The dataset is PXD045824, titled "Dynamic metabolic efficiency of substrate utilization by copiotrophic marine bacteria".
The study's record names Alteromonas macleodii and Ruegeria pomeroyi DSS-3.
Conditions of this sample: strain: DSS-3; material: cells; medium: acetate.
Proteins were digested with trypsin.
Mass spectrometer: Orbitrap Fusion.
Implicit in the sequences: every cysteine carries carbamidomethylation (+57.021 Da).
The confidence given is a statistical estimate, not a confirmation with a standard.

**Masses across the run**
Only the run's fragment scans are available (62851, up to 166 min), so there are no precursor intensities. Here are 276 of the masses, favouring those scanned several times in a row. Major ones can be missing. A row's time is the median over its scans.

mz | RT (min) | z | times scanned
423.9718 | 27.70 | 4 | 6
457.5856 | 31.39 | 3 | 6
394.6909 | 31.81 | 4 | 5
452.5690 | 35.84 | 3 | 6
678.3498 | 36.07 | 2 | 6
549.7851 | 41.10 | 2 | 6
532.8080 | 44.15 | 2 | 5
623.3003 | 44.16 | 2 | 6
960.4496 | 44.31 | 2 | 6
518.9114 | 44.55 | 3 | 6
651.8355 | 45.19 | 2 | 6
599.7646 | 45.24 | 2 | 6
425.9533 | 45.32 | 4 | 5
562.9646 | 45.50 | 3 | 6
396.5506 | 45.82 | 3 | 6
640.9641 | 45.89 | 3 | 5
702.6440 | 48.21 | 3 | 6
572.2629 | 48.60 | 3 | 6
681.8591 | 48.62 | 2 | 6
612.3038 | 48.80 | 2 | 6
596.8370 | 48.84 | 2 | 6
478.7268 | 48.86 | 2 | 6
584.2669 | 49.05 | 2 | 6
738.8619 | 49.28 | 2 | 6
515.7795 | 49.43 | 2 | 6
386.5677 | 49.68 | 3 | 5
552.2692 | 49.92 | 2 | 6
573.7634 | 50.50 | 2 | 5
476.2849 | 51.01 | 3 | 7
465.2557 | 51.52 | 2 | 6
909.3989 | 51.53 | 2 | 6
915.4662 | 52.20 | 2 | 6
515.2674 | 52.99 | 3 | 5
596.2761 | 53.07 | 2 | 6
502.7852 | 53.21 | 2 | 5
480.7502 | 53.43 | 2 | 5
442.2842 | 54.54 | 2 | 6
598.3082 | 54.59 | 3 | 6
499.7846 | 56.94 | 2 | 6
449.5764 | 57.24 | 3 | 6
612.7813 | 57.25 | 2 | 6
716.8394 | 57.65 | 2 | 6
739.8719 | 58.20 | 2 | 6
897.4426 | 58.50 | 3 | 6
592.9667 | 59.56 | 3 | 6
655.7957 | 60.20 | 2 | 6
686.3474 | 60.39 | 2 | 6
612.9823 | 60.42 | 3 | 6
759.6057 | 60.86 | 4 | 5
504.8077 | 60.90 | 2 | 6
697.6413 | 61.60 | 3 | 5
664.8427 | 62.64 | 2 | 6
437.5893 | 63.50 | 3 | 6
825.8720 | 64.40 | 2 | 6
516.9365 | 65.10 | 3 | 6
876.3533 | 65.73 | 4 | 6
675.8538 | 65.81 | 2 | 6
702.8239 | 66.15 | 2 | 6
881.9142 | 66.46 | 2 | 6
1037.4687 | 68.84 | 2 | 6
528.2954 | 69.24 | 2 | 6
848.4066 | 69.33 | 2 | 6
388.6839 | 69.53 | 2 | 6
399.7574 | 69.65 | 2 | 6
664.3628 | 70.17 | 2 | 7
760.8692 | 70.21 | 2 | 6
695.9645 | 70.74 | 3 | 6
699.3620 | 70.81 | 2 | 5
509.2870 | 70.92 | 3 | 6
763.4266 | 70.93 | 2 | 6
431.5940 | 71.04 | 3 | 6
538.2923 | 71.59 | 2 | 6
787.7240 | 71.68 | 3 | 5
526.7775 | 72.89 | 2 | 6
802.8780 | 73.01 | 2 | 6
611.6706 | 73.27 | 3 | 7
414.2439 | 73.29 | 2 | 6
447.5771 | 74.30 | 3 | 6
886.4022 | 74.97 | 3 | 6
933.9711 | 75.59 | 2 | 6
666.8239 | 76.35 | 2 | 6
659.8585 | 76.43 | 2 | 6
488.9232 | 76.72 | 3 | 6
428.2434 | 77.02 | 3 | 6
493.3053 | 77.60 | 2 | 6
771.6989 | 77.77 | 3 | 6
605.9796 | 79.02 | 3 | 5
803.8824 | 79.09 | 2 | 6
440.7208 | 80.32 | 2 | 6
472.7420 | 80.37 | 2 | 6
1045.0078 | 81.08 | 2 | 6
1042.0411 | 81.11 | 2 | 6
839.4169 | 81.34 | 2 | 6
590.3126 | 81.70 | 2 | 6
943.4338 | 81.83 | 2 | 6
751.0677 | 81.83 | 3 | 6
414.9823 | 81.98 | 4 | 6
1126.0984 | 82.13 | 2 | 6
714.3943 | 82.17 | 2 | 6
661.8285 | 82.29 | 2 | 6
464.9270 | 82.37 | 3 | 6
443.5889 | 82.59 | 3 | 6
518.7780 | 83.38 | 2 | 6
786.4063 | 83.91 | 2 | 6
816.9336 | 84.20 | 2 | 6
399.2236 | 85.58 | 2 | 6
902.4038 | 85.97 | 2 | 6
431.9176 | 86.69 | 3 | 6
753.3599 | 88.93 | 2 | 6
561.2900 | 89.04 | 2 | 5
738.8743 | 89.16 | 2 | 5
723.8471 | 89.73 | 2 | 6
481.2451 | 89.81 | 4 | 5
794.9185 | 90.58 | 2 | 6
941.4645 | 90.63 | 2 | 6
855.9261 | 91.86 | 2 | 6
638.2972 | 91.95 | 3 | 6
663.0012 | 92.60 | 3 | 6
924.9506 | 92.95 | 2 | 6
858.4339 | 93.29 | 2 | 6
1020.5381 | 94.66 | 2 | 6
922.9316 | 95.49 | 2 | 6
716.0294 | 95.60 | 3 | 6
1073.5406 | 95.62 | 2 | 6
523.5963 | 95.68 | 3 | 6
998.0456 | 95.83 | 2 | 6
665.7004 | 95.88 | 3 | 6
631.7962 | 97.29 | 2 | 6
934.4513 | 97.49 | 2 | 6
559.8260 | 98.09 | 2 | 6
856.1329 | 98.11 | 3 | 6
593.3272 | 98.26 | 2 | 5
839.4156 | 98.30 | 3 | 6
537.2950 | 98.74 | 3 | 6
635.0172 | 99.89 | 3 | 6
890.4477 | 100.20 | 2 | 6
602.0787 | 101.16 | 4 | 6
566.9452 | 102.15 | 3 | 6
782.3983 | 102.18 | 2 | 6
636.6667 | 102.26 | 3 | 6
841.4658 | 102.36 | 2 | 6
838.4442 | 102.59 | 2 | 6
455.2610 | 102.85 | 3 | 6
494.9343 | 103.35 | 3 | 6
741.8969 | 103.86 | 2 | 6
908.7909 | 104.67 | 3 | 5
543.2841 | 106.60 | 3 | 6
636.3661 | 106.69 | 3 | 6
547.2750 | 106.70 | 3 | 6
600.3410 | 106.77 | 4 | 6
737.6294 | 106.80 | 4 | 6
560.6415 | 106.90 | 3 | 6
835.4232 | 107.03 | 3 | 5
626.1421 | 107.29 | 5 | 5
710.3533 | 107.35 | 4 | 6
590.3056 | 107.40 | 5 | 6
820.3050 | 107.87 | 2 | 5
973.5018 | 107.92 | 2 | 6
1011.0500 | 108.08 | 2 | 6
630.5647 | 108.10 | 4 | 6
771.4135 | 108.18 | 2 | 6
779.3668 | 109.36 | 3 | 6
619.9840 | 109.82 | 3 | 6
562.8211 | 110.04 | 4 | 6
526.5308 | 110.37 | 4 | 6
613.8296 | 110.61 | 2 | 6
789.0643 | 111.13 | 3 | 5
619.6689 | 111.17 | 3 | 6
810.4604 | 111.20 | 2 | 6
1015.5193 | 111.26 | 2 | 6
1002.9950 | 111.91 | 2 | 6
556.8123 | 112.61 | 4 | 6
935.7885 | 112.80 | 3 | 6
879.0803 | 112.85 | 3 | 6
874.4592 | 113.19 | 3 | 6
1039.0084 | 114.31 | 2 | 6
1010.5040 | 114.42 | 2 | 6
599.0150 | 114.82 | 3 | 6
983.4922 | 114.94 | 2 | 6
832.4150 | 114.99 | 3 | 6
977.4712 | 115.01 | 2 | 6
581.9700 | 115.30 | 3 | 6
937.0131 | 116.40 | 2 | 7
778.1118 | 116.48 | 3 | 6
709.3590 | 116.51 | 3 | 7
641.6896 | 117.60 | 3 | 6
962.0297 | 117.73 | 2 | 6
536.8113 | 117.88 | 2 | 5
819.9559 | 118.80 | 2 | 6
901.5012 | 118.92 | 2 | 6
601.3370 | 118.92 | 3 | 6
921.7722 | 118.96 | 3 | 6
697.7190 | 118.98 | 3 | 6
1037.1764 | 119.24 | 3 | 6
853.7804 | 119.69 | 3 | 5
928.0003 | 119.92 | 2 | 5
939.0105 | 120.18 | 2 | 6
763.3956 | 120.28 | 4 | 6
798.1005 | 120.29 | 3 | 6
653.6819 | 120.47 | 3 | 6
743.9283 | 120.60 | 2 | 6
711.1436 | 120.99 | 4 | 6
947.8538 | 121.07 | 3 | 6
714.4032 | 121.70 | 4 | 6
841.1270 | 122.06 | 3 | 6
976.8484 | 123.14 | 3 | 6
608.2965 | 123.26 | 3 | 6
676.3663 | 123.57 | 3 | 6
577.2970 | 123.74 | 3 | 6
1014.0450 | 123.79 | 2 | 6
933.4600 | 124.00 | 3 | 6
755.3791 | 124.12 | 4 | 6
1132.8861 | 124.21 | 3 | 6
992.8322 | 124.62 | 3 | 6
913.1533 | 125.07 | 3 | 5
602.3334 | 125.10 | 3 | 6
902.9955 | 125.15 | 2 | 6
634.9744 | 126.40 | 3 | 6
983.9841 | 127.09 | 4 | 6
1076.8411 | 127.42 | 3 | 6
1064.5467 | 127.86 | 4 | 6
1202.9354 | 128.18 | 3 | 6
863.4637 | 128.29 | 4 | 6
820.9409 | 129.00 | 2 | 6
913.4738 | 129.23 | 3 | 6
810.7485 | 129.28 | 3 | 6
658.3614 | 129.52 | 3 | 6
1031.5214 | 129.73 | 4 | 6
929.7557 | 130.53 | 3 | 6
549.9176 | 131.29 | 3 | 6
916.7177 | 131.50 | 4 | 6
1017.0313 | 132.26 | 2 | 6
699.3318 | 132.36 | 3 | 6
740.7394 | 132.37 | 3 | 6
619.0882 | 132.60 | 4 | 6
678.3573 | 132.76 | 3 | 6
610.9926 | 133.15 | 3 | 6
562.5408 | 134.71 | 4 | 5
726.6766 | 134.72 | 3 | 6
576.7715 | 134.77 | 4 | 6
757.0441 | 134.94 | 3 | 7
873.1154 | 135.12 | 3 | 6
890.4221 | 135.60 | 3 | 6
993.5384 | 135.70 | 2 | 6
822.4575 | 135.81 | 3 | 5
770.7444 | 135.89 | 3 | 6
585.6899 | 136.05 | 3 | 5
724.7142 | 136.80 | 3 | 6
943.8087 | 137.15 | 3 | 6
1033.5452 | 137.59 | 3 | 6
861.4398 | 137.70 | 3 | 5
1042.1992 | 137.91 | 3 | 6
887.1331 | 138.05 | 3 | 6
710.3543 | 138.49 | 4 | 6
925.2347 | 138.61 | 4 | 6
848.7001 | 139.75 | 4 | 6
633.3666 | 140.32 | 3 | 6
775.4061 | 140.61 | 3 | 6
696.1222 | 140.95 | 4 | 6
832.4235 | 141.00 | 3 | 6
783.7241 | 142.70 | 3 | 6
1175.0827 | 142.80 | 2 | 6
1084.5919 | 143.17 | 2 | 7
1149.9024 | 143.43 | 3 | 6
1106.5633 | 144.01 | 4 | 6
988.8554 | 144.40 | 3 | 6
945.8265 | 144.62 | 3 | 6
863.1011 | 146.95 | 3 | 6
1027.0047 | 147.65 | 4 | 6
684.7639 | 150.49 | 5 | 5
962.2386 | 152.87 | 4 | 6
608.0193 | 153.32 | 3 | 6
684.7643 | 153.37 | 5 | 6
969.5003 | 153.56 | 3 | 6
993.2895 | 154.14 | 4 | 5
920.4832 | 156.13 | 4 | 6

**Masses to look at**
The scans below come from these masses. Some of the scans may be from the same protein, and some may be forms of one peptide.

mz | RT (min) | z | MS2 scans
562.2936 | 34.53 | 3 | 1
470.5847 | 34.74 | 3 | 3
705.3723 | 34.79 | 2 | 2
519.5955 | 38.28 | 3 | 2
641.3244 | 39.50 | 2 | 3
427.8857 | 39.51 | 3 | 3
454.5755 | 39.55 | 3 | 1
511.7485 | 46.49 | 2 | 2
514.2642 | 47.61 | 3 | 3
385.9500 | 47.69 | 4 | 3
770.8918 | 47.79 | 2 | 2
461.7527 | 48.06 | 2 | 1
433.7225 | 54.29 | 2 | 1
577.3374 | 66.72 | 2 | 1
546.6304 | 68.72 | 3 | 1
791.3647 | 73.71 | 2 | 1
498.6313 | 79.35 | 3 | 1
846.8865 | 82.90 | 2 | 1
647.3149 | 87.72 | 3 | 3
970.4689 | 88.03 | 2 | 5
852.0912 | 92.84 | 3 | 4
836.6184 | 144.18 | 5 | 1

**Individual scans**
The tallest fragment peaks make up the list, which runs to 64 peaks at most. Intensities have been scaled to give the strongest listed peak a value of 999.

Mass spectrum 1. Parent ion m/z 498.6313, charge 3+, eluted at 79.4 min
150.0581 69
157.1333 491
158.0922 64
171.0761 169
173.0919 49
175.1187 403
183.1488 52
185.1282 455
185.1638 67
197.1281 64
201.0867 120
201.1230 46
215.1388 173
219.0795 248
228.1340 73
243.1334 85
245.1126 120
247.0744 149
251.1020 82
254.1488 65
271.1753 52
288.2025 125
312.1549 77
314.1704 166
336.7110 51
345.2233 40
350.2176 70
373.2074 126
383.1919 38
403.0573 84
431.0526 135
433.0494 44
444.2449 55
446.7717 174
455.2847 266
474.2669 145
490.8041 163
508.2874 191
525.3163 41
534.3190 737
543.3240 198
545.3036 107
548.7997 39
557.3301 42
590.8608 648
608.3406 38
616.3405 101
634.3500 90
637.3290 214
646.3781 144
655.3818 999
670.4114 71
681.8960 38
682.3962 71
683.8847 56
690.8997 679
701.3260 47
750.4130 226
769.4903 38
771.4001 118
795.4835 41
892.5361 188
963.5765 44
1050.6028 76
Assigned peaks: {"157.1333": "a_2", "158.0922": "y_1-NH3", "173.0919": "internal-AE-CO", "175.1187": "y_1", "185.1282": "b_2", "201.0867": "internal-AE", "201.1230": "internal-LS", "215.1388": "internal-EL-CO", "243.1334": "internal-EL", "271.1753": "y_2-NH3", "288.2025": "y_2", "314.1704": "b_3", "350.2176": "y_6^2", "446.7717": "y_8-NH3^2", "455.2847": "y_8^2", "490.8041": "y_9^2", "525.3163": "y_5-H2O", "534.3190": "y_10^2", "543.3240": "y_5", "590.8608": "y_11^2", "646.3781": "y_12-H2O^2", "655.3818": "y_12^2", "681.8960": "y_13-H2O^2", "682.3962": "y_6-NH3", "690.8997": "y_13^2", "795.4835": "y_7-NH3", "892.5361": "y_8-NH3", "963.5765": "y_9-NH3", "1050.6028": "y_10-NH3"}
Top candidate: LAELSAPLRPASLR (very high, 99%)
Protein: Exodeoxyribonuclease 7 large subunit (xseA, Q5LTR9)

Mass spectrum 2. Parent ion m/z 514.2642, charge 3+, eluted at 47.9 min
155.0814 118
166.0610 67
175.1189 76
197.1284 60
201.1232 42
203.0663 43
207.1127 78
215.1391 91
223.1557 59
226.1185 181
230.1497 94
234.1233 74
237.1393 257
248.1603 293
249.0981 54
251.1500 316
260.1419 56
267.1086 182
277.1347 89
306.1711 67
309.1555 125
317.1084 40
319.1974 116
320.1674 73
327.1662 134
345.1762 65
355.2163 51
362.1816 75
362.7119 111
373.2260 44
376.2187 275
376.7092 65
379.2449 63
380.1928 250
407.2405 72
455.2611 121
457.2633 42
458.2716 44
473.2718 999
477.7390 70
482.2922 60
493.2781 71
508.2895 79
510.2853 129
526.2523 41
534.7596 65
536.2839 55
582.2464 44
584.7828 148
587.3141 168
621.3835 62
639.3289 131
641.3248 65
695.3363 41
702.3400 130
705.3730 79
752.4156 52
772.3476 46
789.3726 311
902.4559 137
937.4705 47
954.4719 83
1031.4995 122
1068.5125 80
Assigned peaks: {"155.0814": "internal-PG", "201.1232": "internal-LS", "203.0663": "internal-SD", "223.1557": "internal-LH-CO", "226.1185": "internal-PGA", "230.1497": "y_2-H2O", "237.1393": "y_5^2", "248.1603": "y_2", "249.0981": "internal-HE-H2O", "251.1500": "internal-LH", "260.1419": "b_2", "267.1086": "internal-HE", "317.1084": "internal-SDN", "319.1974": "y_3", "320.1674": "b_5^2", "327.1662": "internal-PGAT", "355.2163": "b_3-H2O", "362.1816": "internal-LHE-H2O", "373.2260": "b_3", "376.2187": "y_4", "376.7092": "b_6^2", "379.2449": "internal-KLH", "380.1928": "internal-LHE", "455.2611": "y_5-H2O", "473.2718": "y_5", "477.7390": "b_8^2", "482.2922": "a_4", "493.2781": "internal-LHEL", "508.2895": "internal-KLHE", "510.2853": "b_4", "526.2523": "b_9-NH3^2", "534.7596": "b_9^2", "584.7828": "y_11^2", "587.3141": "y_6", "639.3289": "b_5", "641.3248": "y_12^2", "702.3400": "y_7", "705.3730": "y_13^2", "752.4156": "b_6", "772.3476": "y_8-NH3", "789.3726": "y_8", "902.4559": "y_9", "954.4719": "b_8", "1031.4995": "y_10", "1068.5125": "b_9"}
Top candidate: MKLHELSDNPGATK (very high, 99%)
Protein: Large ribosomal subunit protein uL15 (rplO, Q5LW38)

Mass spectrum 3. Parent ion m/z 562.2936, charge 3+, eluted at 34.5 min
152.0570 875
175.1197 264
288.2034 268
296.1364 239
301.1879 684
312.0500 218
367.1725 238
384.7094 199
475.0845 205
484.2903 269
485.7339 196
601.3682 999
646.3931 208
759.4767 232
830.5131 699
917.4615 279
Assigned peaks: {"301.1879": "y_6^2", "384.7094": "b_6^2", "485.7339": "b_8^2", "601.3682": "y_6", "917.4615": "y_9"}
Top candidate: M[+15.9949]KLHELSDNPGATKK (low, 60%)
Protein: Large ribosomal subunit protein uL15 (rplO, Q5LW38), if the peptide is right

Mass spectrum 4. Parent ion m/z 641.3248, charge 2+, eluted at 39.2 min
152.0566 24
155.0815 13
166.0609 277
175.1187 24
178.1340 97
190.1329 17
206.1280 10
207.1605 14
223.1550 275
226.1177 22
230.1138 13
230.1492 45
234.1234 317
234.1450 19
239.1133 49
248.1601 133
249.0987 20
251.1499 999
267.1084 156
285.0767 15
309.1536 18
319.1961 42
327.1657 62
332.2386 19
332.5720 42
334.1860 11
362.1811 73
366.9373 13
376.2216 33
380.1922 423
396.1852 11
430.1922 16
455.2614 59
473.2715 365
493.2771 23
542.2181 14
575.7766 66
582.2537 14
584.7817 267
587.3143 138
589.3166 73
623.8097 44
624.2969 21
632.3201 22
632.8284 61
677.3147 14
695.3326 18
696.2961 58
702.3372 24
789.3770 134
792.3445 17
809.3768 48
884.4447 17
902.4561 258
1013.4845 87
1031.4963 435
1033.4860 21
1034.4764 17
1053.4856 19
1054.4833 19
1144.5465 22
Compared with scan 2, this peptide measures about 259.14 Da lighter. Recurring here: that scan's y_4, y_5, y_6, y_7, y_8, y_9, y_10 and y_11^2. Shifted by that mass: scan 2's b_4 to 251.1499 (b_2 here), b_5 to 380.1922 (b_3 here), b_6 to 493.2771 (b_4 here), b_8 to 695.3326 (b_6 here), b_9 to 809.3768 (b_7 here).
Assigned peaks: {"155.0815": "internal-PG", "223.1550": "a_2", "226.1177": "internal-PGA", "230.1138": "internal-GAT", "230.1492": "y_2-H2O", "239.1133": "internal-HE-CO", "248.1601": "y_2", "249.0987": "internal-HE-H2O", "251.1499": "b_2", "267.1084": "internal-HE", "319.1961": "y_3", "327.1657": "internal-PGAT", "362.1811": "b_3-H2O", "376.2216": "y_4", "380.1922": "b_3", "396.1852": "b_7-H2O^2", "430.1922": "internal-LSDN", "455.2614": "y_5-H2O", "473.2715": "y_5", "493.2771": "b_4", "575.7766": "y_11-H2O^2", "584.7817": "y_11^2", "587.3143": "y_6", "632.3201": "p-H2O^2", "695.3326": "b_6", "702.3372": "y_7", "789.3770": "y_8", "792.3445": "b_7-NH3", "809.3768": "b_7", "884.4447": "y_9-H2O", "902.4561": "y_9", "1013.4845": "y_10-H2O", "1031.4963": "y_10"}
Top candidate: LHELSDNPGATK (very high, 99%)
Protein: Large ribosomal subunit protein uL15 (rplO, Q5LW38)

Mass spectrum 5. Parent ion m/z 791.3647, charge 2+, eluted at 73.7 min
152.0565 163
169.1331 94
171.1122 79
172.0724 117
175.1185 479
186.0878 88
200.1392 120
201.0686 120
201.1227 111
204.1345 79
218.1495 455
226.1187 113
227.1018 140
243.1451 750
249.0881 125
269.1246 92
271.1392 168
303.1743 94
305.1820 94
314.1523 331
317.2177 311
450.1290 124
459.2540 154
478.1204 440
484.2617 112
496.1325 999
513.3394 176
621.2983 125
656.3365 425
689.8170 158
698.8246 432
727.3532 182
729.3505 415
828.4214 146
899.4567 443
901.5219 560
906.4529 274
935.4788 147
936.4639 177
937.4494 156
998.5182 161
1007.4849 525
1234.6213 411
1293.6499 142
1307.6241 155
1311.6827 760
Assigned peaks: no ion series assigned
Top candidate: unassigned

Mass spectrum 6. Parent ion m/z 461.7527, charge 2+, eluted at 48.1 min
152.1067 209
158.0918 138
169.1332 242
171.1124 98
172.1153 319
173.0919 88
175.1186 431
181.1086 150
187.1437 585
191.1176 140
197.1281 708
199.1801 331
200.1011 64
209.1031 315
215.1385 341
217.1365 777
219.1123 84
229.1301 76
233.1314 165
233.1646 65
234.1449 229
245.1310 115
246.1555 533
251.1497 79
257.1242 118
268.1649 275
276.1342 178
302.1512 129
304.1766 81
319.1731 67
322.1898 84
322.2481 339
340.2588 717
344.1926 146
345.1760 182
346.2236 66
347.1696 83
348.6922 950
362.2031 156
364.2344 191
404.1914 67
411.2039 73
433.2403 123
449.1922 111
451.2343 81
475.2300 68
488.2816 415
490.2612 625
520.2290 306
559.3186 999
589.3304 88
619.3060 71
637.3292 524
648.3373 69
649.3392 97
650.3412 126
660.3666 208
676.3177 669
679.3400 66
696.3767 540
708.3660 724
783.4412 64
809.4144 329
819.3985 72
Assigned peaks: {"187.1437": "a_2", "197.1281": "b_2-H2O", "215.1385": "b_2", "234.1449": "y_2", "257.1242": "internal-GAQ", "268.1649": "b_3-H2O", "276.1342": "internal-AFG", "344.1926": "y_3-H2O", "345.1760": "y_3-NH3", "347.1696": "internal-AFGA", "362.2031": "y_3", "404.1914": "internal-FGAQ", "433.2403": "b_4", "490.2612": "b_5", "637.3292": "y_6", "708.3660": "y_7", "809.4144": "y_8"}
Top candidate: LTAFGAQSK (very high, 99%)
Protein: Exodeoxyribonuclease 7 large subunit (xseA, Q5LTR9)

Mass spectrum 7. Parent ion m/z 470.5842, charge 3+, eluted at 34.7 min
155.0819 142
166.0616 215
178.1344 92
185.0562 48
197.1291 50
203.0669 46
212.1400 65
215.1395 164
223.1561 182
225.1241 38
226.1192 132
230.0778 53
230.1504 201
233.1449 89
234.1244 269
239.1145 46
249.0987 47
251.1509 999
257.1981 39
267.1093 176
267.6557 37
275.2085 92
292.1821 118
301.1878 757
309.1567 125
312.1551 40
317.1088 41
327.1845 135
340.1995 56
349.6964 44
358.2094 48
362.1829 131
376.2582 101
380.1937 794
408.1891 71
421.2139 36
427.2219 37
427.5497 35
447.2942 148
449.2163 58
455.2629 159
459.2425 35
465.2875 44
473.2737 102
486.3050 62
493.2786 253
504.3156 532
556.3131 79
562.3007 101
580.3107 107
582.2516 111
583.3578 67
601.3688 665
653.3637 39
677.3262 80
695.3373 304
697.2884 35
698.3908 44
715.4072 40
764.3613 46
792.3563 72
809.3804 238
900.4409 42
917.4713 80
Against scan 4, this peptide measures about 128.10 Da heavier. Shared peaks include that scan's b_2, b_3, b_4, b_6 and b_7. Moved by the same mass: scan 4's y_2 to 376.2582 (y_3 here), y_3 to 447.2942 (y_4 here), y_4 to 504.3156 (y_5 here), y_5 to 601.3688 (y_6 here), y_6 to 715.4072 (y_7 here).
Assigned peaks: {"155.0819": "internal-PG", "185.0562": "internal-SD-H2O", "203.0669": "internal-SD", "212.1400": "internal-TK-H2O", "223.1561": "a_2", "226.1192": "internal-PGA", "230.0778": "internal-DN", "230.1504": "internal-TK", "239.1145": "internal-HE-CO", "249.0987": "internal-HE-H2O", "251.1509": "b_2", "257.1981": "y_2-H2O", "267.1093": "internal-HE", "275.2085": "y_2", "292.1821": "y_6-H2O^2", "301.1878": "y_6^2", "317.1088": "internal-SDN", "349.6964": "y_7-NH3^2", "358.2094": "y_7^2", "362.1829": "b_3-H2O", "376.2582": "y_3", "380.1937": "b_3", "447.2942": "y_4", "455.2629": "internal-PGATK", "459.2425": "y_9^2", "486.3050": "y_5-H2O", "493.2786": "b_4", "504.3156": "y_5", "562.3007": "b_5-H2O", "580.3107": "b_5", "583.3578": "y_6-H2O", "601.3688": "y_6", "677.3262": "b_6-H2O", "695.3373": "b_6", "698.3908": "y_7-NH3", "715.4072": "y_7", "792.3563": "b_7-NH3", "809.3804": "b_7", "900.4409": "y_9-NH3", "917.4713": "y_9"}
Top candidate: LHELSDNPGATKK (very high, 99%)
Protein: Large ribosomal subunit protein uL15 (rplO, Q5LW38)

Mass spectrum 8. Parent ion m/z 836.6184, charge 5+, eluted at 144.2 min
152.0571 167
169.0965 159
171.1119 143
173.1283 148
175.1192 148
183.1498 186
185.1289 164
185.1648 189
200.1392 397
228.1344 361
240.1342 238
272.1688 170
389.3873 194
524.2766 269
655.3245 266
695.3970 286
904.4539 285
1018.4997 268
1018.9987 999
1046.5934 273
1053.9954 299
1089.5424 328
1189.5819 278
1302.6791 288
Assigned peaks: no ion series assigned
Top candidate: unassigned

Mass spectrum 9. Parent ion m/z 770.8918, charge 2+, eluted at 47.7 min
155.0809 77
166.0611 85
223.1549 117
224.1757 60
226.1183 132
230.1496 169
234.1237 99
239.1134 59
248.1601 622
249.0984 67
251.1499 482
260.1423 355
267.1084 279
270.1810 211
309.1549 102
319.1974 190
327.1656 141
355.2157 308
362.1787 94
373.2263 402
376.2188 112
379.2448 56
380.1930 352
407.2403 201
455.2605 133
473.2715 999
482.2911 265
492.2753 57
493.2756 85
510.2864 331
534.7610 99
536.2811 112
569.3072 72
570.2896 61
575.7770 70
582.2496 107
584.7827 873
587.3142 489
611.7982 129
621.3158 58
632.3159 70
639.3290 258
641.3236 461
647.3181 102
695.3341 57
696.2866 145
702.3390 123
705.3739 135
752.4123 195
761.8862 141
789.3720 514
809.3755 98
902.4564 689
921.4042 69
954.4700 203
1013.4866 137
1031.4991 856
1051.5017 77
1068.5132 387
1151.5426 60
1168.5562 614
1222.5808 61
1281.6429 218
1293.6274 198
Same neutral mass as scan 2, at another charge and at about the same time. Shared peaks include that scan's y_6, y_7, y_8, y_9, y_10, y_11^2, y_12^2 and y_13^2.
Assigned peaks: {"155.0809": "internal-PG", "223.1549": "internal-LH-CO", "226.1183": "internal-PGA", "230.1496": "y_2-H2O", "239.1134": "internal-HE-CO", "248.1601": "y_2", "249.0984": "internal-HE-H2O", "251.1499": "internal-LH", "260.1423": "b_2", "267.1084": "internal-HE", "319.1974": "y_3", "327.1656": "internal-PGAT", "355.2157": "b_3-H2O", "373.2263": "b_3", "376.2188": "y_4", "379.2448": "internal-KLH", "380.1930": "internal-LHE", "455.2605": "y_5-H2O", "473.2715": "y_5", "482.2911": "a_4", "492.2753": "b_4-H2O", "493.2756": "internal-LHEL", "510.2864": "b_4", "534.7610": "b_9^2", "569.3072": "y_6-H2O", "570.2896": "y_6-NH3", "575.7770": "y_11-H2O^2", "584.7827": "y_11^2", "587.3142": "y_6", "611.7982": "b_11^2", "621.3158": "b_5-H2O", "632.3159": "y_12-H2O^2", "639.3290": "b_5", "641.3236": "y_12^2", "647.3181": "b_12^2", "702.3390": "y_7", "705.3739": "y_13^2", "752.4123": "b_6", "761.8862": "p-H2O^2", "789.3720": "y_8", "902.4564": "y_9", "954.4700": "b_8", "1013.4866": "y_10-H2O", "1031.4991": "y_10", "1068.5132": "b_9", "1168.5562": "y_11", "1222.5808": "b_11", "1281.6429": "y_12", "1293.6274": "b_12"}
Top candidate: MKLHELSDNPGATK (very high, 99%)
Protein: Large ribosomal subunit protein uL15 (rplO, Q5LW38)

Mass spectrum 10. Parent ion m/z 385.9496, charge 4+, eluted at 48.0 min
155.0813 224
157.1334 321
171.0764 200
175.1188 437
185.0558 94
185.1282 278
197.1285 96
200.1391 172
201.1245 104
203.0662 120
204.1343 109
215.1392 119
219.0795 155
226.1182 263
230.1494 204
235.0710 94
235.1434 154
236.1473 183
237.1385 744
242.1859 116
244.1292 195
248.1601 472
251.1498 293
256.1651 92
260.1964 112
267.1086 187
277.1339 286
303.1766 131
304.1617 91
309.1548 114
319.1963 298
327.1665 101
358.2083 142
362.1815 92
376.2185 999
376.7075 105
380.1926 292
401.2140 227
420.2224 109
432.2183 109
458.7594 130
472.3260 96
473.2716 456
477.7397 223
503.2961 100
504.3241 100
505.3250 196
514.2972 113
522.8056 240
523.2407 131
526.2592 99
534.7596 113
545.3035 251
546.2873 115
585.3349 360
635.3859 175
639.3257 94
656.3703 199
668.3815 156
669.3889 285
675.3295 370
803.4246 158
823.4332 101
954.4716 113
Same neutral mass as scan 9, at another charge and at about the same time. Recurring here: scan 9's b_5, b_8, b_9^2, y_2, y_3, y_4 and y_5.
Assigned peaks: {"226.1182": "internal-PGA", "230.1494": "y_2-H2O", "237.1385": "y_5^2", "248.1601": "y_2", "319.1963": "y_3", "327.1665": "internal-PGAT", "358.2083": "y_4-H2O", "362.1815": "internal-LHE-H2O", "376.2185": "y_4", "376.7075": "b_6^2", "380.1926": "internal-LHE", "420.2224": "b_7^2", "473.2716": "y_5", "477.7397": "b_8^2", "534.7596": "b_9^2", "639.3257": "b_5", "954.4716": "b_8"}
Top candidate: MKLHELSDNPGATK (very high, 99%)
Protein: Large ribosomal subunit protein uL15 (rplO, Q5LW38)

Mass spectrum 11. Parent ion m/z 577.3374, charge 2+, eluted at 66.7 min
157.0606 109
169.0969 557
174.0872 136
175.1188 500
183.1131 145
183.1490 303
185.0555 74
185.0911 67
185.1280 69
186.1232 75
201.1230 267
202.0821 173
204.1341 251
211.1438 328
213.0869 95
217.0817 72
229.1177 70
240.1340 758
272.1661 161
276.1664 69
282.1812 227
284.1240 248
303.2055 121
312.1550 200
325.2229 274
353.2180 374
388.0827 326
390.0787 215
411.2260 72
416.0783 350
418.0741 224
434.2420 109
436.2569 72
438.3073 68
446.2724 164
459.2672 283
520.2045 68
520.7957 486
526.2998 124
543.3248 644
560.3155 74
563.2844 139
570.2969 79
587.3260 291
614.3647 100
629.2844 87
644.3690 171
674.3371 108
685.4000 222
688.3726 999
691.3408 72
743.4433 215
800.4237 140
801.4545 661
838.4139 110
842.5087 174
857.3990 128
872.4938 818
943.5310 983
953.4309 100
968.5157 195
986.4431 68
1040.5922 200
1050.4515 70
Assigned peaks: {"169.0969": "internal-PA", "175.1188": "y_1", "183.1490": "a_2", "185.1280": "internal-AL", "211.1438": "b_2", "240.1340": "internal-PAA", "282.1812": "b_3", "325.2229": "a_4", "353.2180": "b_4", "459.2672": "y_4", "520.7957": "y_10^2", "570.2969": "y_5-NH3", "587.3260": "y_5", "688.3726": "y_6", "801.4545": "y_7", "872.4938": "y_8", "943.5310": "y_9", "1040.5922": "y_10"}
Top candidate: LPAALTQGVQR (very high, 99%)
Protein: Exodeoxyribonuclease 7 large subunit (xseA, Q5LTR9)
Further peaks fit a co-eluting peptide: NSDFQEMVGK [z=2] - b_2 202.0821, y_2 204.1341, y_4 434.2420, y_5 563.2844, y_6 691.3408, y_7 838.4139

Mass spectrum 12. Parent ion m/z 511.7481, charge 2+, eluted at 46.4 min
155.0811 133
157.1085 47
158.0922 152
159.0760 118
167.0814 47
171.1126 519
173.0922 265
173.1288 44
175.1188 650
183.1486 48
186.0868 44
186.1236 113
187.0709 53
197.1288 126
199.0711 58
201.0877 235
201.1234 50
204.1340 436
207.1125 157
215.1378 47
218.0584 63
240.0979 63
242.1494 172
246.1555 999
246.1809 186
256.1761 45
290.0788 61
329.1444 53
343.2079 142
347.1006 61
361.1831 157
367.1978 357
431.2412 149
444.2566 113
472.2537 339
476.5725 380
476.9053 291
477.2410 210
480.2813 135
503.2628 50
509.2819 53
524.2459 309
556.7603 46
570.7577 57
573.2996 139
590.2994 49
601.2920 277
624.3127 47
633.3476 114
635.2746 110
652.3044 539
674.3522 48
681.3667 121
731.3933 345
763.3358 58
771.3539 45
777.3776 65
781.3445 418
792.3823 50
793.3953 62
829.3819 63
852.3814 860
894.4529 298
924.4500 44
Assigned peaks: {"157.1085": "y_1-H2O", "158.0922": "y_1-NH3", "159.0760": "internal-DA-CO", "171.1126": "b_2", "173.0922": "internal-AE-CO", "175.1188": "y_1", "187.0709": "internal-DA", "201.0877": "internal-AE", "242.1494": "b_3", "246.1555": "y_2", "329.1444": "internal-AEQ", "361.1831": "y_3", "524.2459": "y_4", "635.2746": "y_5-NH3", "652.3044": "y_5", "763.3358": "y_6-H2O", "781.3445": "y_6", "852.3814": "y_7"}
Top candidate: GIAEQYDAR (very high, 99%)
Protein: Transcriptional regulator, MarR family (SPO0687, Q5LVL3)

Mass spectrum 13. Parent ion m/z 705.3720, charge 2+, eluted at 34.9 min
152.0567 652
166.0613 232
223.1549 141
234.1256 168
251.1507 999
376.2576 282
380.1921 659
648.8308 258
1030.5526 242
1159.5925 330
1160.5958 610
The same neutral mass as scan 7, at another charge and at about the same time. The peaks in common include scan 7's b_2, b_3 and y_3.
Assigned peaks: {"223.1549": "a_2", "251.1507": "b_2", "376.2576": "y_3", "380.1921": "b_3", "648.8308": "y_12^2", "1030.5526": "y_10", "1159.5925": "y_11"}
Top candidate: LHELSDNPGATKK (high, 90%)
Protein: Large ribosomal subunit protein uL15 (rplO, Q5LW38)

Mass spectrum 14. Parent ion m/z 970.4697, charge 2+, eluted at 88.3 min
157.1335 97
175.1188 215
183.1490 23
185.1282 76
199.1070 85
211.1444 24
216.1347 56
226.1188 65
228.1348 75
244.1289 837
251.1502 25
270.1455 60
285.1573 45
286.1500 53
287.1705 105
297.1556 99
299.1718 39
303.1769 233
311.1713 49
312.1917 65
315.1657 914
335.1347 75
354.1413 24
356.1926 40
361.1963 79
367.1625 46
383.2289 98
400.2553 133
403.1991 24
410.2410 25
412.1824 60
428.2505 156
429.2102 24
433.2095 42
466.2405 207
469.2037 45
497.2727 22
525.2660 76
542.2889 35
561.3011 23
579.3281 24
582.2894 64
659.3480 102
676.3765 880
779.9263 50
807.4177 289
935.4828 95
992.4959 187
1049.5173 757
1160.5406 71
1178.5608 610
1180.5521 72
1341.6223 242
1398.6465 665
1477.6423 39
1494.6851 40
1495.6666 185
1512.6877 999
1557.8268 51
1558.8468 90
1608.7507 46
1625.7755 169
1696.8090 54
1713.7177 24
Assigned peaks: {"157.1335": "internal-AI-CO", "175.1188": "y_1", "183.1490": "internal-PL-CO", "185.1282": "internal-AI", "211.1444": "internal-PL", "216.1347": "a_3", "226.1188": "b_3-H2O", "228.1348": "internal-IN", "244.1289": "b_3", "285.1573": "internal-ING", "286.1500": "y_2-NH3", "287.1705": "a_4", "297.1556": "b_4-H2O", "299.1718": "internal-AIN", "303.1769": "y_2", "315.1657": "b_4", "335.1347": "internal-NGY", "356.1926": "internal-AING", "400.2553": "a_5", "410.2410": "b_5-H2O", "428.2505": "b_5", "466.2405": "y_3", "525.2660": "y_9^2", "542.2889": "b_6", "579.3281": "y_4", "582.2894": "b_7-NH3", "659.3480": "y_5-NH3", "676.3765": "y_5", "807.4177": "y_6", "935.4828": "y_7", "992.4959": "y_8", "1049.5173": "y_9", "1160.5406": "y_10-H2O", "1178.5608": "y_10", "1341.6223": "y_11", "1398.6465": "y_12", "1494.6851": "y_13-H2O", "1495.6666": "y_13-NH3", "1512.6877": "y_13", "1608.7507": "y_14-NH3", "1625.7755": "y_14", "1696.8090": "y_15"}
Top candidate: SGVAINGYEGGQMPLYQR (very high, 99%)
Protein: Large ribosomal subunit protein uL15 (rplO, Q5LW38)

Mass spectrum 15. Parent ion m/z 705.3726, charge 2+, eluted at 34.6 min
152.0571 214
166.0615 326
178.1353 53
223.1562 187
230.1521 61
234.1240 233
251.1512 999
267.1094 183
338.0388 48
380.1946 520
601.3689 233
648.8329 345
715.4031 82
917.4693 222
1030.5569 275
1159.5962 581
The same neutral mass as scan 7, in a different charge state and at about the same time. Recurring here: that scan's b_2, b_3, y_6 and y_9.
Assigned peaks: {"223.1562": "a_2", "230.1521": "internal-TK", "251.1512": "b_2", "267.1094": "internal-HE", "380.1946": "b_3", "601.3689": "y_6", "648.8329": "y_12^2", "917.4693": "y_9", "1030.5569": "y_10", "1159.5962": "y_11"}
Top candidate: LHELSDNPGATKK (very high, 99%)
Protein: Large ribosomal subunit protein uL15 (rplO, Q5LW38)

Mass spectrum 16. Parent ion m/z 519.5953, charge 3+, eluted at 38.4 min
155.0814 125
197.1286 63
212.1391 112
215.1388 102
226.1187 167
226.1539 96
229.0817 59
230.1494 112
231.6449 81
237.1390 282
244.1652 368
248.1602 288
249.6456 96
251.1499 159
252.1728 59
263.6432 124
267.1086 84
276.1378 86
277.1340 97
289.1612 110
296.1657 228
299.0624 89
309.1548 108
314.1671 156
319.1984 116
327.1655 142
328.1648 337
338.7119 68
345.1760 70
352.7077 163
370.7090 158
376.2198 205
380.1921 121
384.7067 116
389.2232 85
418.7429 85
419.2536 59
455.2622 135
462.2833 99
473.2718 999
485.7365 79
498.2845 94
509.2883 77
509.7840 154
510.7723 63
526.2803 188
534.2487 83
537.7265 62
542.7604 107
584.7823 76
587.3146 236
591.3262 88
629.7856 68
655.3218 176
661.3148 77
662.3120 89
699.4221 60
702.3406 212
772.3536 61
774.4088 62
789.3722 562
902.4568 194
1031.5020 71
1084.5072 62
Against scan 2, this peptide measures about 15.99 Da heavier. The peaks in common include that scan's y_5, y_5^2, y_6, y_7, y_8, y_9, y_10 and y_11^2. Shifted by that mass, divided by the ion's charge: that scan's b_2 to 276.1378, b_3 to 389.2232, b_4 to 526.2803, b_5 to 655.3218, b_5^2 to 328.1648.
Assigned peaks: {"155.0814": "internal-PG", "212.1391": "b_2-CH4SO", "226.1187": "internal-PGA", "230.1494": "y_2-H2O", "237.1390": "y_5^2", "248.1602": "y_2", "251.1499": "internal-LH", "263.6432": "b_4^2", "267.1086": "internal-HE", "276.1378": "b_2", "319.1984": "y_3", "327.1655": "internal-PGAT", "328.1648": "b_5^2", "376.2198": "y_4", "380.1921": "internal-LHE", "384.7067": "b_6^2", "389.2232": "b_3", "455.2622": "y_5-H2O", "462.2833": "b_4-CH4SO", "473.2718": "y_5", "485.7365": "b_8^2", "498.2845": "a_4", "526.2803": "b_4", "534.2487": "b_9-NH3^2", "542.7604": "b_9^2", "584.7823": "y_11^2", "587.3146": "y_6", "591.3262": "b_5-CH4SO", "655.3218": "b_5", "702.3406": "y_7", "772.3536": "y_8-NH3", "789.3722": "y_8", "902.4568": "y_9", "1031.5020": "y_10", "1084.5072": "b_9"}
Top candidate: M[+15.9949]KLHELSDNPGATK (very high, 99%)
Protein: Large ribosomal subunit protein uL15 (rplO, Q5LW38)

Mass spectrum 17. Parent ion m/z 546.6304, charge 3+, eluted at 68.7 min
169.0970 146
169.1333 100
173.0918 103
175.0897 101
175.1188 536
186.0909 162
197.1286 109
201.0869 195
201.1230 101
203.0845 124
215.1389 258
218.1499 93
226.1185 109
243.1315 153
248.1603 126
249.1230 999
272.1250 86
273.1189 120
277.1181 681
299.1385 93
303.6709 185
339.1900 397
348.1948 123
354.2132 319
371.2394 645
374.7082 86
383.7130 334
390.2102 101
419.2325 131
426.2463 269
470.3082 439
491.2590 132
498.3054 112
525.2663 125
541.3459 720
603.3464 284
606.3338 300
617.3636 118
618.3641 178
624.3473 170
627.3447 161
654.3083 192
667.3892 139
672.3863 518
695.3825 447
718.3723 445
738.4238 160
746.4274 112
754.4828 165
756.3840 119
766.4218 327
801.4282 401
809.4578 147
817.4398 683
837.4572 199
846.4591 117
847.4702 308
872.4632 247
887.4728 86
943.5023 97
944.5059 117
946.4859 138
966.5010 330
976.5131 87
Assigned peaks: {"169.0970": "internal-AP", "169.1333": "internal-VP-CO", "173.0918": "internal-TA", "175.0897": "internal-MA-CO", "175.1188": "y_1", "197.1286": "internal-VP", "201.0869": "internal-AE", "203.0845": "internal-MA", "272.1250": "internal-AAE", "303.6709": "b_6-H2O^2", "339.1900": "b_7-H2O^2", "348.1948": "b_7^2", "354.2132": "y_3-NH3", "371.2394": "y_3", "374.7082": "b_8-H2O^2", "383.7130": "b_8^2", "419.2325": "b_9^2", "426.2463": "b_4", "470.3082": "y_4", "541.3459": "y_5", "606.3338": "b_6-H2O", "624.3473": "b_6", "667.3892": "a_7", "672.3863": "y_6", "695.3825": "b_7", "738.4238": "a_8", "766.4218": "b_8", "801.4282": "y_7", "809.4578": "a_9", "837.4572": "b_9", "872.4632": "y_8", "943.5023": "y_9", "966.5010": "b_10"}
Top candidate: RAPTPTAAAEMAVPVR (very high, 99%)
Protein: Exodeoxyribonuclease 7 large subunit (xseA, Q5LTR9)

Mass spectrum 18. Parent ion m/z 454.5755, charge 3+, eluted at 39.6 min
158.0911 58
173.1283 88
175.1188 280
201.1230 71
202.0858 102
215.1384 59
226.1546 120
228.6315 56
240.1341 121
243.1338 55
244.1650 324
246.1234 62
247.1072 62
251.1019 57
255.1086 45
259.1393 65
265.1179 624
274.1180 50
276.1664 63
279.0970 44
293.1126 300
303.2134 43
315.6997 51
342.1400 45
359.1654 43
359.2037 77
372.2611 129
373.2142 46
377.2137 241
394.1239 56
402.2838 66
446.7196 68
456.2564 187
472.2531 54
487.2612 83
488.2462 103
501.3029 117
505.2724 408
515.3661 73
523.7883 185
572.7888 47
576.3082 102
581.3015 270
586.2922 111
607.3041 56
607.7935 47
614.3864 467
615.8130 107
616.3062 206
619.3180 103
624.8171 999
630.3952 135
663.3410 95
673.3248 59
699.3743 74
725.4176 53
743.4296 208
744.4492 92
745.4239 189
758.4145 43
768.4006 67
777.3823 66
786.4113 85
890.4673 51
Assigned peaks: {"158.0911": "y_1-NH3", "173.1283": "a_2", "175.1188": "y_1", "201.1230": "b_2", "259.1393": "y_2-NH3", "276.1664": "y_2", "359.1654": "internal-SDR", "359.2037": "y_3-H2O", "377.2137": "y_3", "472.2531": "b_4", "487.2612": "y_4-H2O", "488.2462": "y_4-NH3", "505.2724": "y_4", "523.7883": "y_9^2", "572.7888": "y_10-NH3^2", "576.3082": "y_5", "581.3015": "y_10^2", "615.8130": "y_11-H2O^2", "616.3062": "y_11-NH3^2", "624.8171": "y_11^2", "663.3410": "y_6", "699.3743": "b_6", "758.4145": "a_7", "768.4006": "b_7-H2O", "777.3823": "y_7", "786.4113": "b_7", "890.4673": "y_8"}
Top candidate: LSDRLNSAQTTR (very high, 99%)
Protein: Exodeoxyribonuclease 7 large subunit (xseA, Q5LTR9)

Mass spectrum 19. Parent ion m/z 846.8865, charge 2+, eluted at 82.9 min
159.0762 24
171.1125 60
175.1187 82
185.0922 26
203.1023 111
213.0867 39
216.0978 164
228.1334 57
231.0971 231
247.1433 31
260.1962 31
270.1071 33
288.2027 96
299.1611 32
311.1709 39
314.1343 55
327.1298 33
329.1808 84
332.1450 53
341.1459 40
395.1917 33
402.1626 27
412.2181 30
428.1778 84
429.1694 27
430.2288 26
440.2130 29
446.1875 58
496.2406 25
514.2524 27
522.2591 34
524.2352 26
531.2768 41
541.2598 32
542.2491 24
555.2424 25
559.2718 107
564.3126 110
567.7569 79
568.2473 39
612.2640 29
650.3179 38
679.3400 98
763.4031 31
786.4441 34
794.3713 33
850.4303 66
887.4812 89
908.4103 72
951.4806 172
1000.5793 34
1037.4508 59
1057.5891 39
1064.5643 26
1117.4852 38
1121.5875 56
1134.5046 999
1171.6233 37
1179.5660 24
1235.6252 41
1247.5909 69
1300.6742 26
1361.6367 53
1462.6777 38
Assigned peaks: {"175.1187": "y_1", "203.1023": "a_2", "213.0867": "b_2-H2O", "216.0978": "internal-TN", "231.0971": "b_2", "288.2027": "y_2", "314.1343": "b_3-H2O", "332.1450": "b_3", "341.1459": "internal-PEN", "428.1778": "b_4-H2O", "446.1875": "b_4", "531.2768": "a_5", "541.2598": "b_5-H2O", "542.2491": "b_5-NH3", "559.2718": "b_5", "564.3126": "y_4", "567.7569": "y_9^2", "679.3400": "y_5", "794.3713": "y_6", "908.4103": "y_7", "1037.4508": "y_8", "1117.4852": "y_9-NH3", "1134.5046": "y_9", "1247.5909": "y_10", "1361.6367": "y_11", "1462.6777": "y_12"}
Top candidate: TETNLPENDDFELR (very high, 99%)
Protein: Transcriptional regulator, MarR family (SPO0687, Q5LVL3)
Further peaks fit a co-eluting peptide: VAGTENGITSLQM[+15.9949]DIK [z=2] - b_2 171.1125, b_3 228.1334, y_2 260.1962, b_4 329.1808, y_4 522.2591, y_5 650.3179, y_6 763.4031, y_7 850.4303, y_8 951.4806, y_9 1064.5643, y_10 1121.5875, y_11 1235.6252

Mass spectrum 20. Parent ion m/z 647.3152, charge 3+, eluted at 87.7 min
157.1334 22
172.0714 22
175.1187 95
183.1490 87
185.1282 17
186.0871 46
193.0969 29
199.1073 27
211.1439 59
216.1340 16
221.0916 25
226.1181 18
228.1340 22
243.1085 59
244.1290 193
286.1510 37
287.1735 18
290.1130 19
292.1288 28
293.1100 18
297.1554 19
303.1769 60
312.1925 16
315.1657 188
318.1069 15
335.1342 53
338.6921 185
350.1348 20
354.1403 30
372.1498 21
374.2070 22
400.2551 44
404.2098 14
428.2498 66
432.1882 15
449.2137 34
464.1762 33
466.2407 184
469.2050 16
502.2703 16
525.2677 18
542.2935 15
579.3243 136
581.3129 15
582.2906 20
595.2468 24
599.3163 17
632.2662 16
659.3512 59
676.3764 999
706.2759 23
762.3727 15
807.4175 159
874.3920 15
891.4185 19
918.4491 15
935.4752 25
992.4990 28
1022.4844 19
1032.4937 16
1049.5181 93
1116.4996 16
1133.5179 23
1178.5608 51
Same neutral mass as scan 14, at another charge. Recurring here: scan 14's y_4, y_5, y_6, y_7, y_8, y_9, y_9^2 and y_10.
Assigned peaks: {"157.1334": "internal-AI-CO", "172.0714": "internal-NG", "175.1187": "y_1", "183.1490": "internal-PL-CO", "185.1282": "internal-AI", "186.0871": "internal-GQ", "193.0969": "internal-GY-CO", "211.1439": "internal-PL", "216.1340": "a_3", "221.0916": "internal-GY", "226.1181": "b_3-H2O", "228.1340": "internal-IN", "243.1085": "internal-GGQ", "244.1290": "b_3", "286.1510": "y_2-NH3", "287.1735": "a_4", "292.1288": "internal-YQ", "297.1554": "b_4-H2O", "303.1769": "y_2", "315.1657": "b_4", "335.1342": "internal-NGY", "338.6921": "y_5^2", "350.1348": "internal-GYE", "372.1498": "internal-EGGQ", "374.2070": "internal-PLY", "400.2551": "a_5", "404.2098": "y_6^2", "428.2498": "b_5", "449.2137": "y_3-NH3", "464.1762": "internal-NGYE", "466.2407": "y_3", "525.2677": "y_9^2", "542.2935": "b_6", "579.3243": "y_4", "582.2906": "b_7-NH3", "599.3163": "b_7", "659.3512": "y_5-NH3", "676.3764": "y_5", "762.3727": "b_8", "807.4175": "y_6", "874.3920": "b_9-NH3", "891.4185": "b_9", "918.4491": "y_7-NH3", "935.4752": "y_7", "992.4990": "y_8", "1032.4937": "y_9-NH3", "1049.5181": "y_9", "1116.4996": "b_12-NH3", "1133.5179": "b_12", "1178.5608": "y_10"}
Top candidate: SGVAINGYEGGQMPLYQR (very high, 99%)
Protein: Large ribosomal subunit protein uL15 (rplO, Q5LW38)

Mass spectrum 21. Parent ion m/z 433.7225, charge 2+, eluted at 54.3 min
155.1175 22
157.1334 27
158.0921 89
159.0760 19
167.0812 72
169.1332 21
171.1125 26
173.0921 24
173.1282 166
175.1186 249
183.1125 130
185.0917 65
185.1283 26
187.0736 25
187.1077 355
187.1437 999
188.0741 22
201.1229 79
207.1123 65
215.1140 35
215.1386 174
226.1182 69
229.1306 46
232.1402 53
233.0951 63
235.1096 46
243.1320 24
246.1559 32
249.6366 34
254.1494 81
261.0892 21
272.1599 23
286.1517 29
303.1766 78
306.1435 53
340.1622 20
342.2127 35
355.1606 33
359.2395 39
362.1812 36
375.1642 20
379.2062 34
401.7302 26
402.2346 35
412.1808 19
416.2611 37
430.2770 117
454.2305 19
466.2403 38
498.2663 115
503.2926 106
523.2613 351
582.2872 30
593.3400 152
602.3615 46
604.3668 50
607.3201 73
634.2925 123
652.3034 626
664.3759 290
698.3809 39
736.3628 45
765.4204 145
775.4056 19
Assigned peaks: {"158.0921": "y_1-NH3", "175.1186": "y_1", "187.1437": "a_2", "207.1123": "internal-SF-CO", "215.1140": "y_2-NH3", "215.1386": "b_2", "232.1402": "y_2", "235.1096": "internal-SF", "243.1320": "internal-LE", "362.1812": "y_3-NH3", "379.2062": "y_3", "466.2403": "y_4", "523.2613": "y_5", "634.2925": "y_6-H2O", "652.3034": "y_6"}
Top candidate: TLEGSFGR (very high, 99%)
Protein: Exodeoxyribonuclease 7 large subunit (xseA, Q5LTR9)

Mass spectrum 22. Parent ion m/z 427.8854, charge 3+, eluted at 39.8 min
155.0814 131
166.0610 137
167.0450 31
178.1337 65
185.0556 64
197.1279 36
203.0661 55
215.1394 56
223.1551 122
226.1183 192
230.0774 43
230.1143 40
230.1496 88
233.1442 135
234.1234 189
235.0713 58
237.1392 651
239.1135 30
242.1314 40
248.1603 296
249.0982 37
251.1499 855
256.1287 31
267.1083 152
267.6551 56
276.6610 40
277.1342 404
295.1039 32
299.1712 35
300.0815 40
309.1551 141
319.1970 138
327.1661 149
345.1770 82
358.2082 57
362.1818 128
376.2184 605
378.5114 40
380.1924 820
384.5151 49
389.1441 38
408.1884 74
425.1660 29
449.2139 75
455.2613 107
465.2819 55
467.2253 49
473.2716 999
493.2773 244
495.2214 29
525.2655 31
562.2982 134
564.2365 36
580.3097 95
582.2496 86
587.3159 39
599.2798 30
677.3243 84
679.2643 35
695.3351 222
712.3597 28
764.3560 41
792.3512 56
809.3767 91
Same neutral mass as scan 4, in a different charge state. Shared peaks include scan 4's b_4, b_6, b_7, y_2, y_3, y_4, y_5 and y_6.
Assigned peaks: {"155.0814": "internal-PG", "185.0556": "internal-SD-H2O", "203.0661": "internal-SD", "223.1551": "a_2", "226.1183": "internal-PGA", "230.0774": "internal-DN", "230.1143": "internal-GAT", "230.1496": "y_2-H2O", "237.1392": "y_5^2", "239.1135": "internal-HE-CO", "248.1603": "y_2", "249.0982": "internal-HE-H2O", "251.1499": "b_2", "267.1083": "internal-HE", "319.1970": "y_3", "327.1661": "internal-PGAT", "358.2082": "y_4-H2O", "362.1818": "b_3-H2O", "376.2184": "y_4", "380.1924": "b_3", "455.2613": "y_5-H2O", "465.2819": "a_4", "467.2253": "internal-HELS", "473.2716": "y_5", "493.2773": "b_4", "562.2982": "b_5-H2O", "580.3097": "b_5", "587.3159": "y_6", "677.3243": "b_6-H2O", "695.3351": "b_6", "792.3512": "b_7-NH3", "809.3767": "b_7"}
Top candidate: LHELSDNPGATK (very high, 99%)
Protein: Large ribosomal subunit protein uL15 (rplO, Q5LW38)

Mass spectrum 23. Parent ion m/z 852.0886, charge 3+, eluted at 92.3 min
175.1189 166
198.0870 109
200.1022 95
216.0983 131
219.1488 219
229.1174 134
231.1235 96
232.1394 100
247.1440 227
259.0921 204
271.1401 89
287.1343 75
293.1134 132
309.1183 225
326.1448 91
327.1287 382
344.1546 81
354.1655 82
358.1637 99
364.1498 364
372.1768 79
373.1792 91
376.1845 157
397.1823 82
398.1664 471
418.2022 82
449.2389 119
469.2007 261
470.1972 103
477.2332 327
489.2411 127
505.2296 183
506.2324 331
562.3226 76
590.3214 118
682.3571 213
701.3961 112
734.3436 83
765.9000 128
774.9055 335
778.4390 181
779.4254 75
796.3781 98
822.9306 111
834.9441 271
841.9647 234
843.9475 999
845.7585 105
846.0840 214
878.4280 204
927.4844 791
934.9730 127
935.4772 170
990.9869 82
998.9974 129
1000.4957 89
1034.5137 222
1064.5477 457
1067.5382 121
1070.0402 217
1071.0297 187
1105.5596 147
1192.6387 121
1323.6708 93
Assigned peaks: no ion series assigned
Top candidate: no reliable match

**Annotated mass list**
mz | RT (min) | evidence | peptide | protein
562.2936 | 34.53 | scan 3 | M[+15.9949]KLHELSDNPGATKK (uncertain) | rplO, if the peptide is right
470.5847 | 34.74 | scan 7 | LHELSDNPGATKK | rplO
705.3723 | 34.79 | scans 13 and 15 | LHELSDNPGATKK | rplO
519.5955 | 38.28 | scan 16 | M[+15.9949]KLHELSDNPGATK | rplO
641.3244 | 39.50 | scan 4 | LHELSDNPGATK | rplO
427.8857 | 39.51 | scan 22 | LHELSDNPGATK | rplO
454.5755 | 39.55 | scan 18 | LSDRLNSAQTTR | xseA
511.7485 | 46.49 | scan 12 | GIAEQYDAR | Transcriptional regulator, MarR family (Q5LVL3)
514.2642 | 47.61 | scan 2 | MKLHELSDNPGATK | rplO
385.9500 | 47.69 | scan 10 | MKLHELSDNPGATK | rplO
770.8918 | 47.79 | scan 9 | MKLHELSDNPGATK | rplO
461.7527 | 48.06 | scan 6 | LTAFGAQSK | xseA
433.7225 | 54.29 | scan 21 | TLEGSFGR | xseA
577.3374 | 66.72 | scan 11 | LPAALTQGVQR | xseA
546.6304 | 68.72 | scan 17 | RAPTPTAAAEMAVPVR | xseA
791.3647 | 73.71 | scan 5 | unassigned | -
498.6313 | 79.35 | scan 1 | LAELSAPLRPASLR | xseA
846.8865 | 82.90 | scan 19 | TETNLPENDDFELR | Transcriptional regulator, MarR family (Q5LVL3)
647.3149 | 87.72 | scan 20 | SGVAINGYEGGQMPLYQR | rplO
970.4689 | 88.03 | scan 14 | SGVAINGYEGGQMPLYQR | rplO
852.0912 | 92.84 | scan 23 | unassigned | -
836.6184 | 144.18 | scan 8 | unassigned | -

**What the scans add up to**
- Scans 1, 6, 11, 17, 18 and 21: 6 peptides of Exodeoxyribonuclease 7 large subunit (xseA, Q5LTR9). These scans cover residues 16-23, 80-88, 251-266, 323-333, 338-351 and 387-398 of its 482 residues.
- Scans 2, 4, 7, 9, 10, 13, 14, 15, 16, 20 and 22: 4 peptides of Large ribosomal subunit protein uL15 (rplO, Q5LW38). These scans cover residues 1-15 and 42-59 of its 157 residues. Scan 3 may belong here too.
- Scans 12 and 19: 2 peptides of Transcriptional regulator, MarR family (SPO0687, Q5LVL3). These scans cover residues 2-15 and 118-126 of its 150 residues.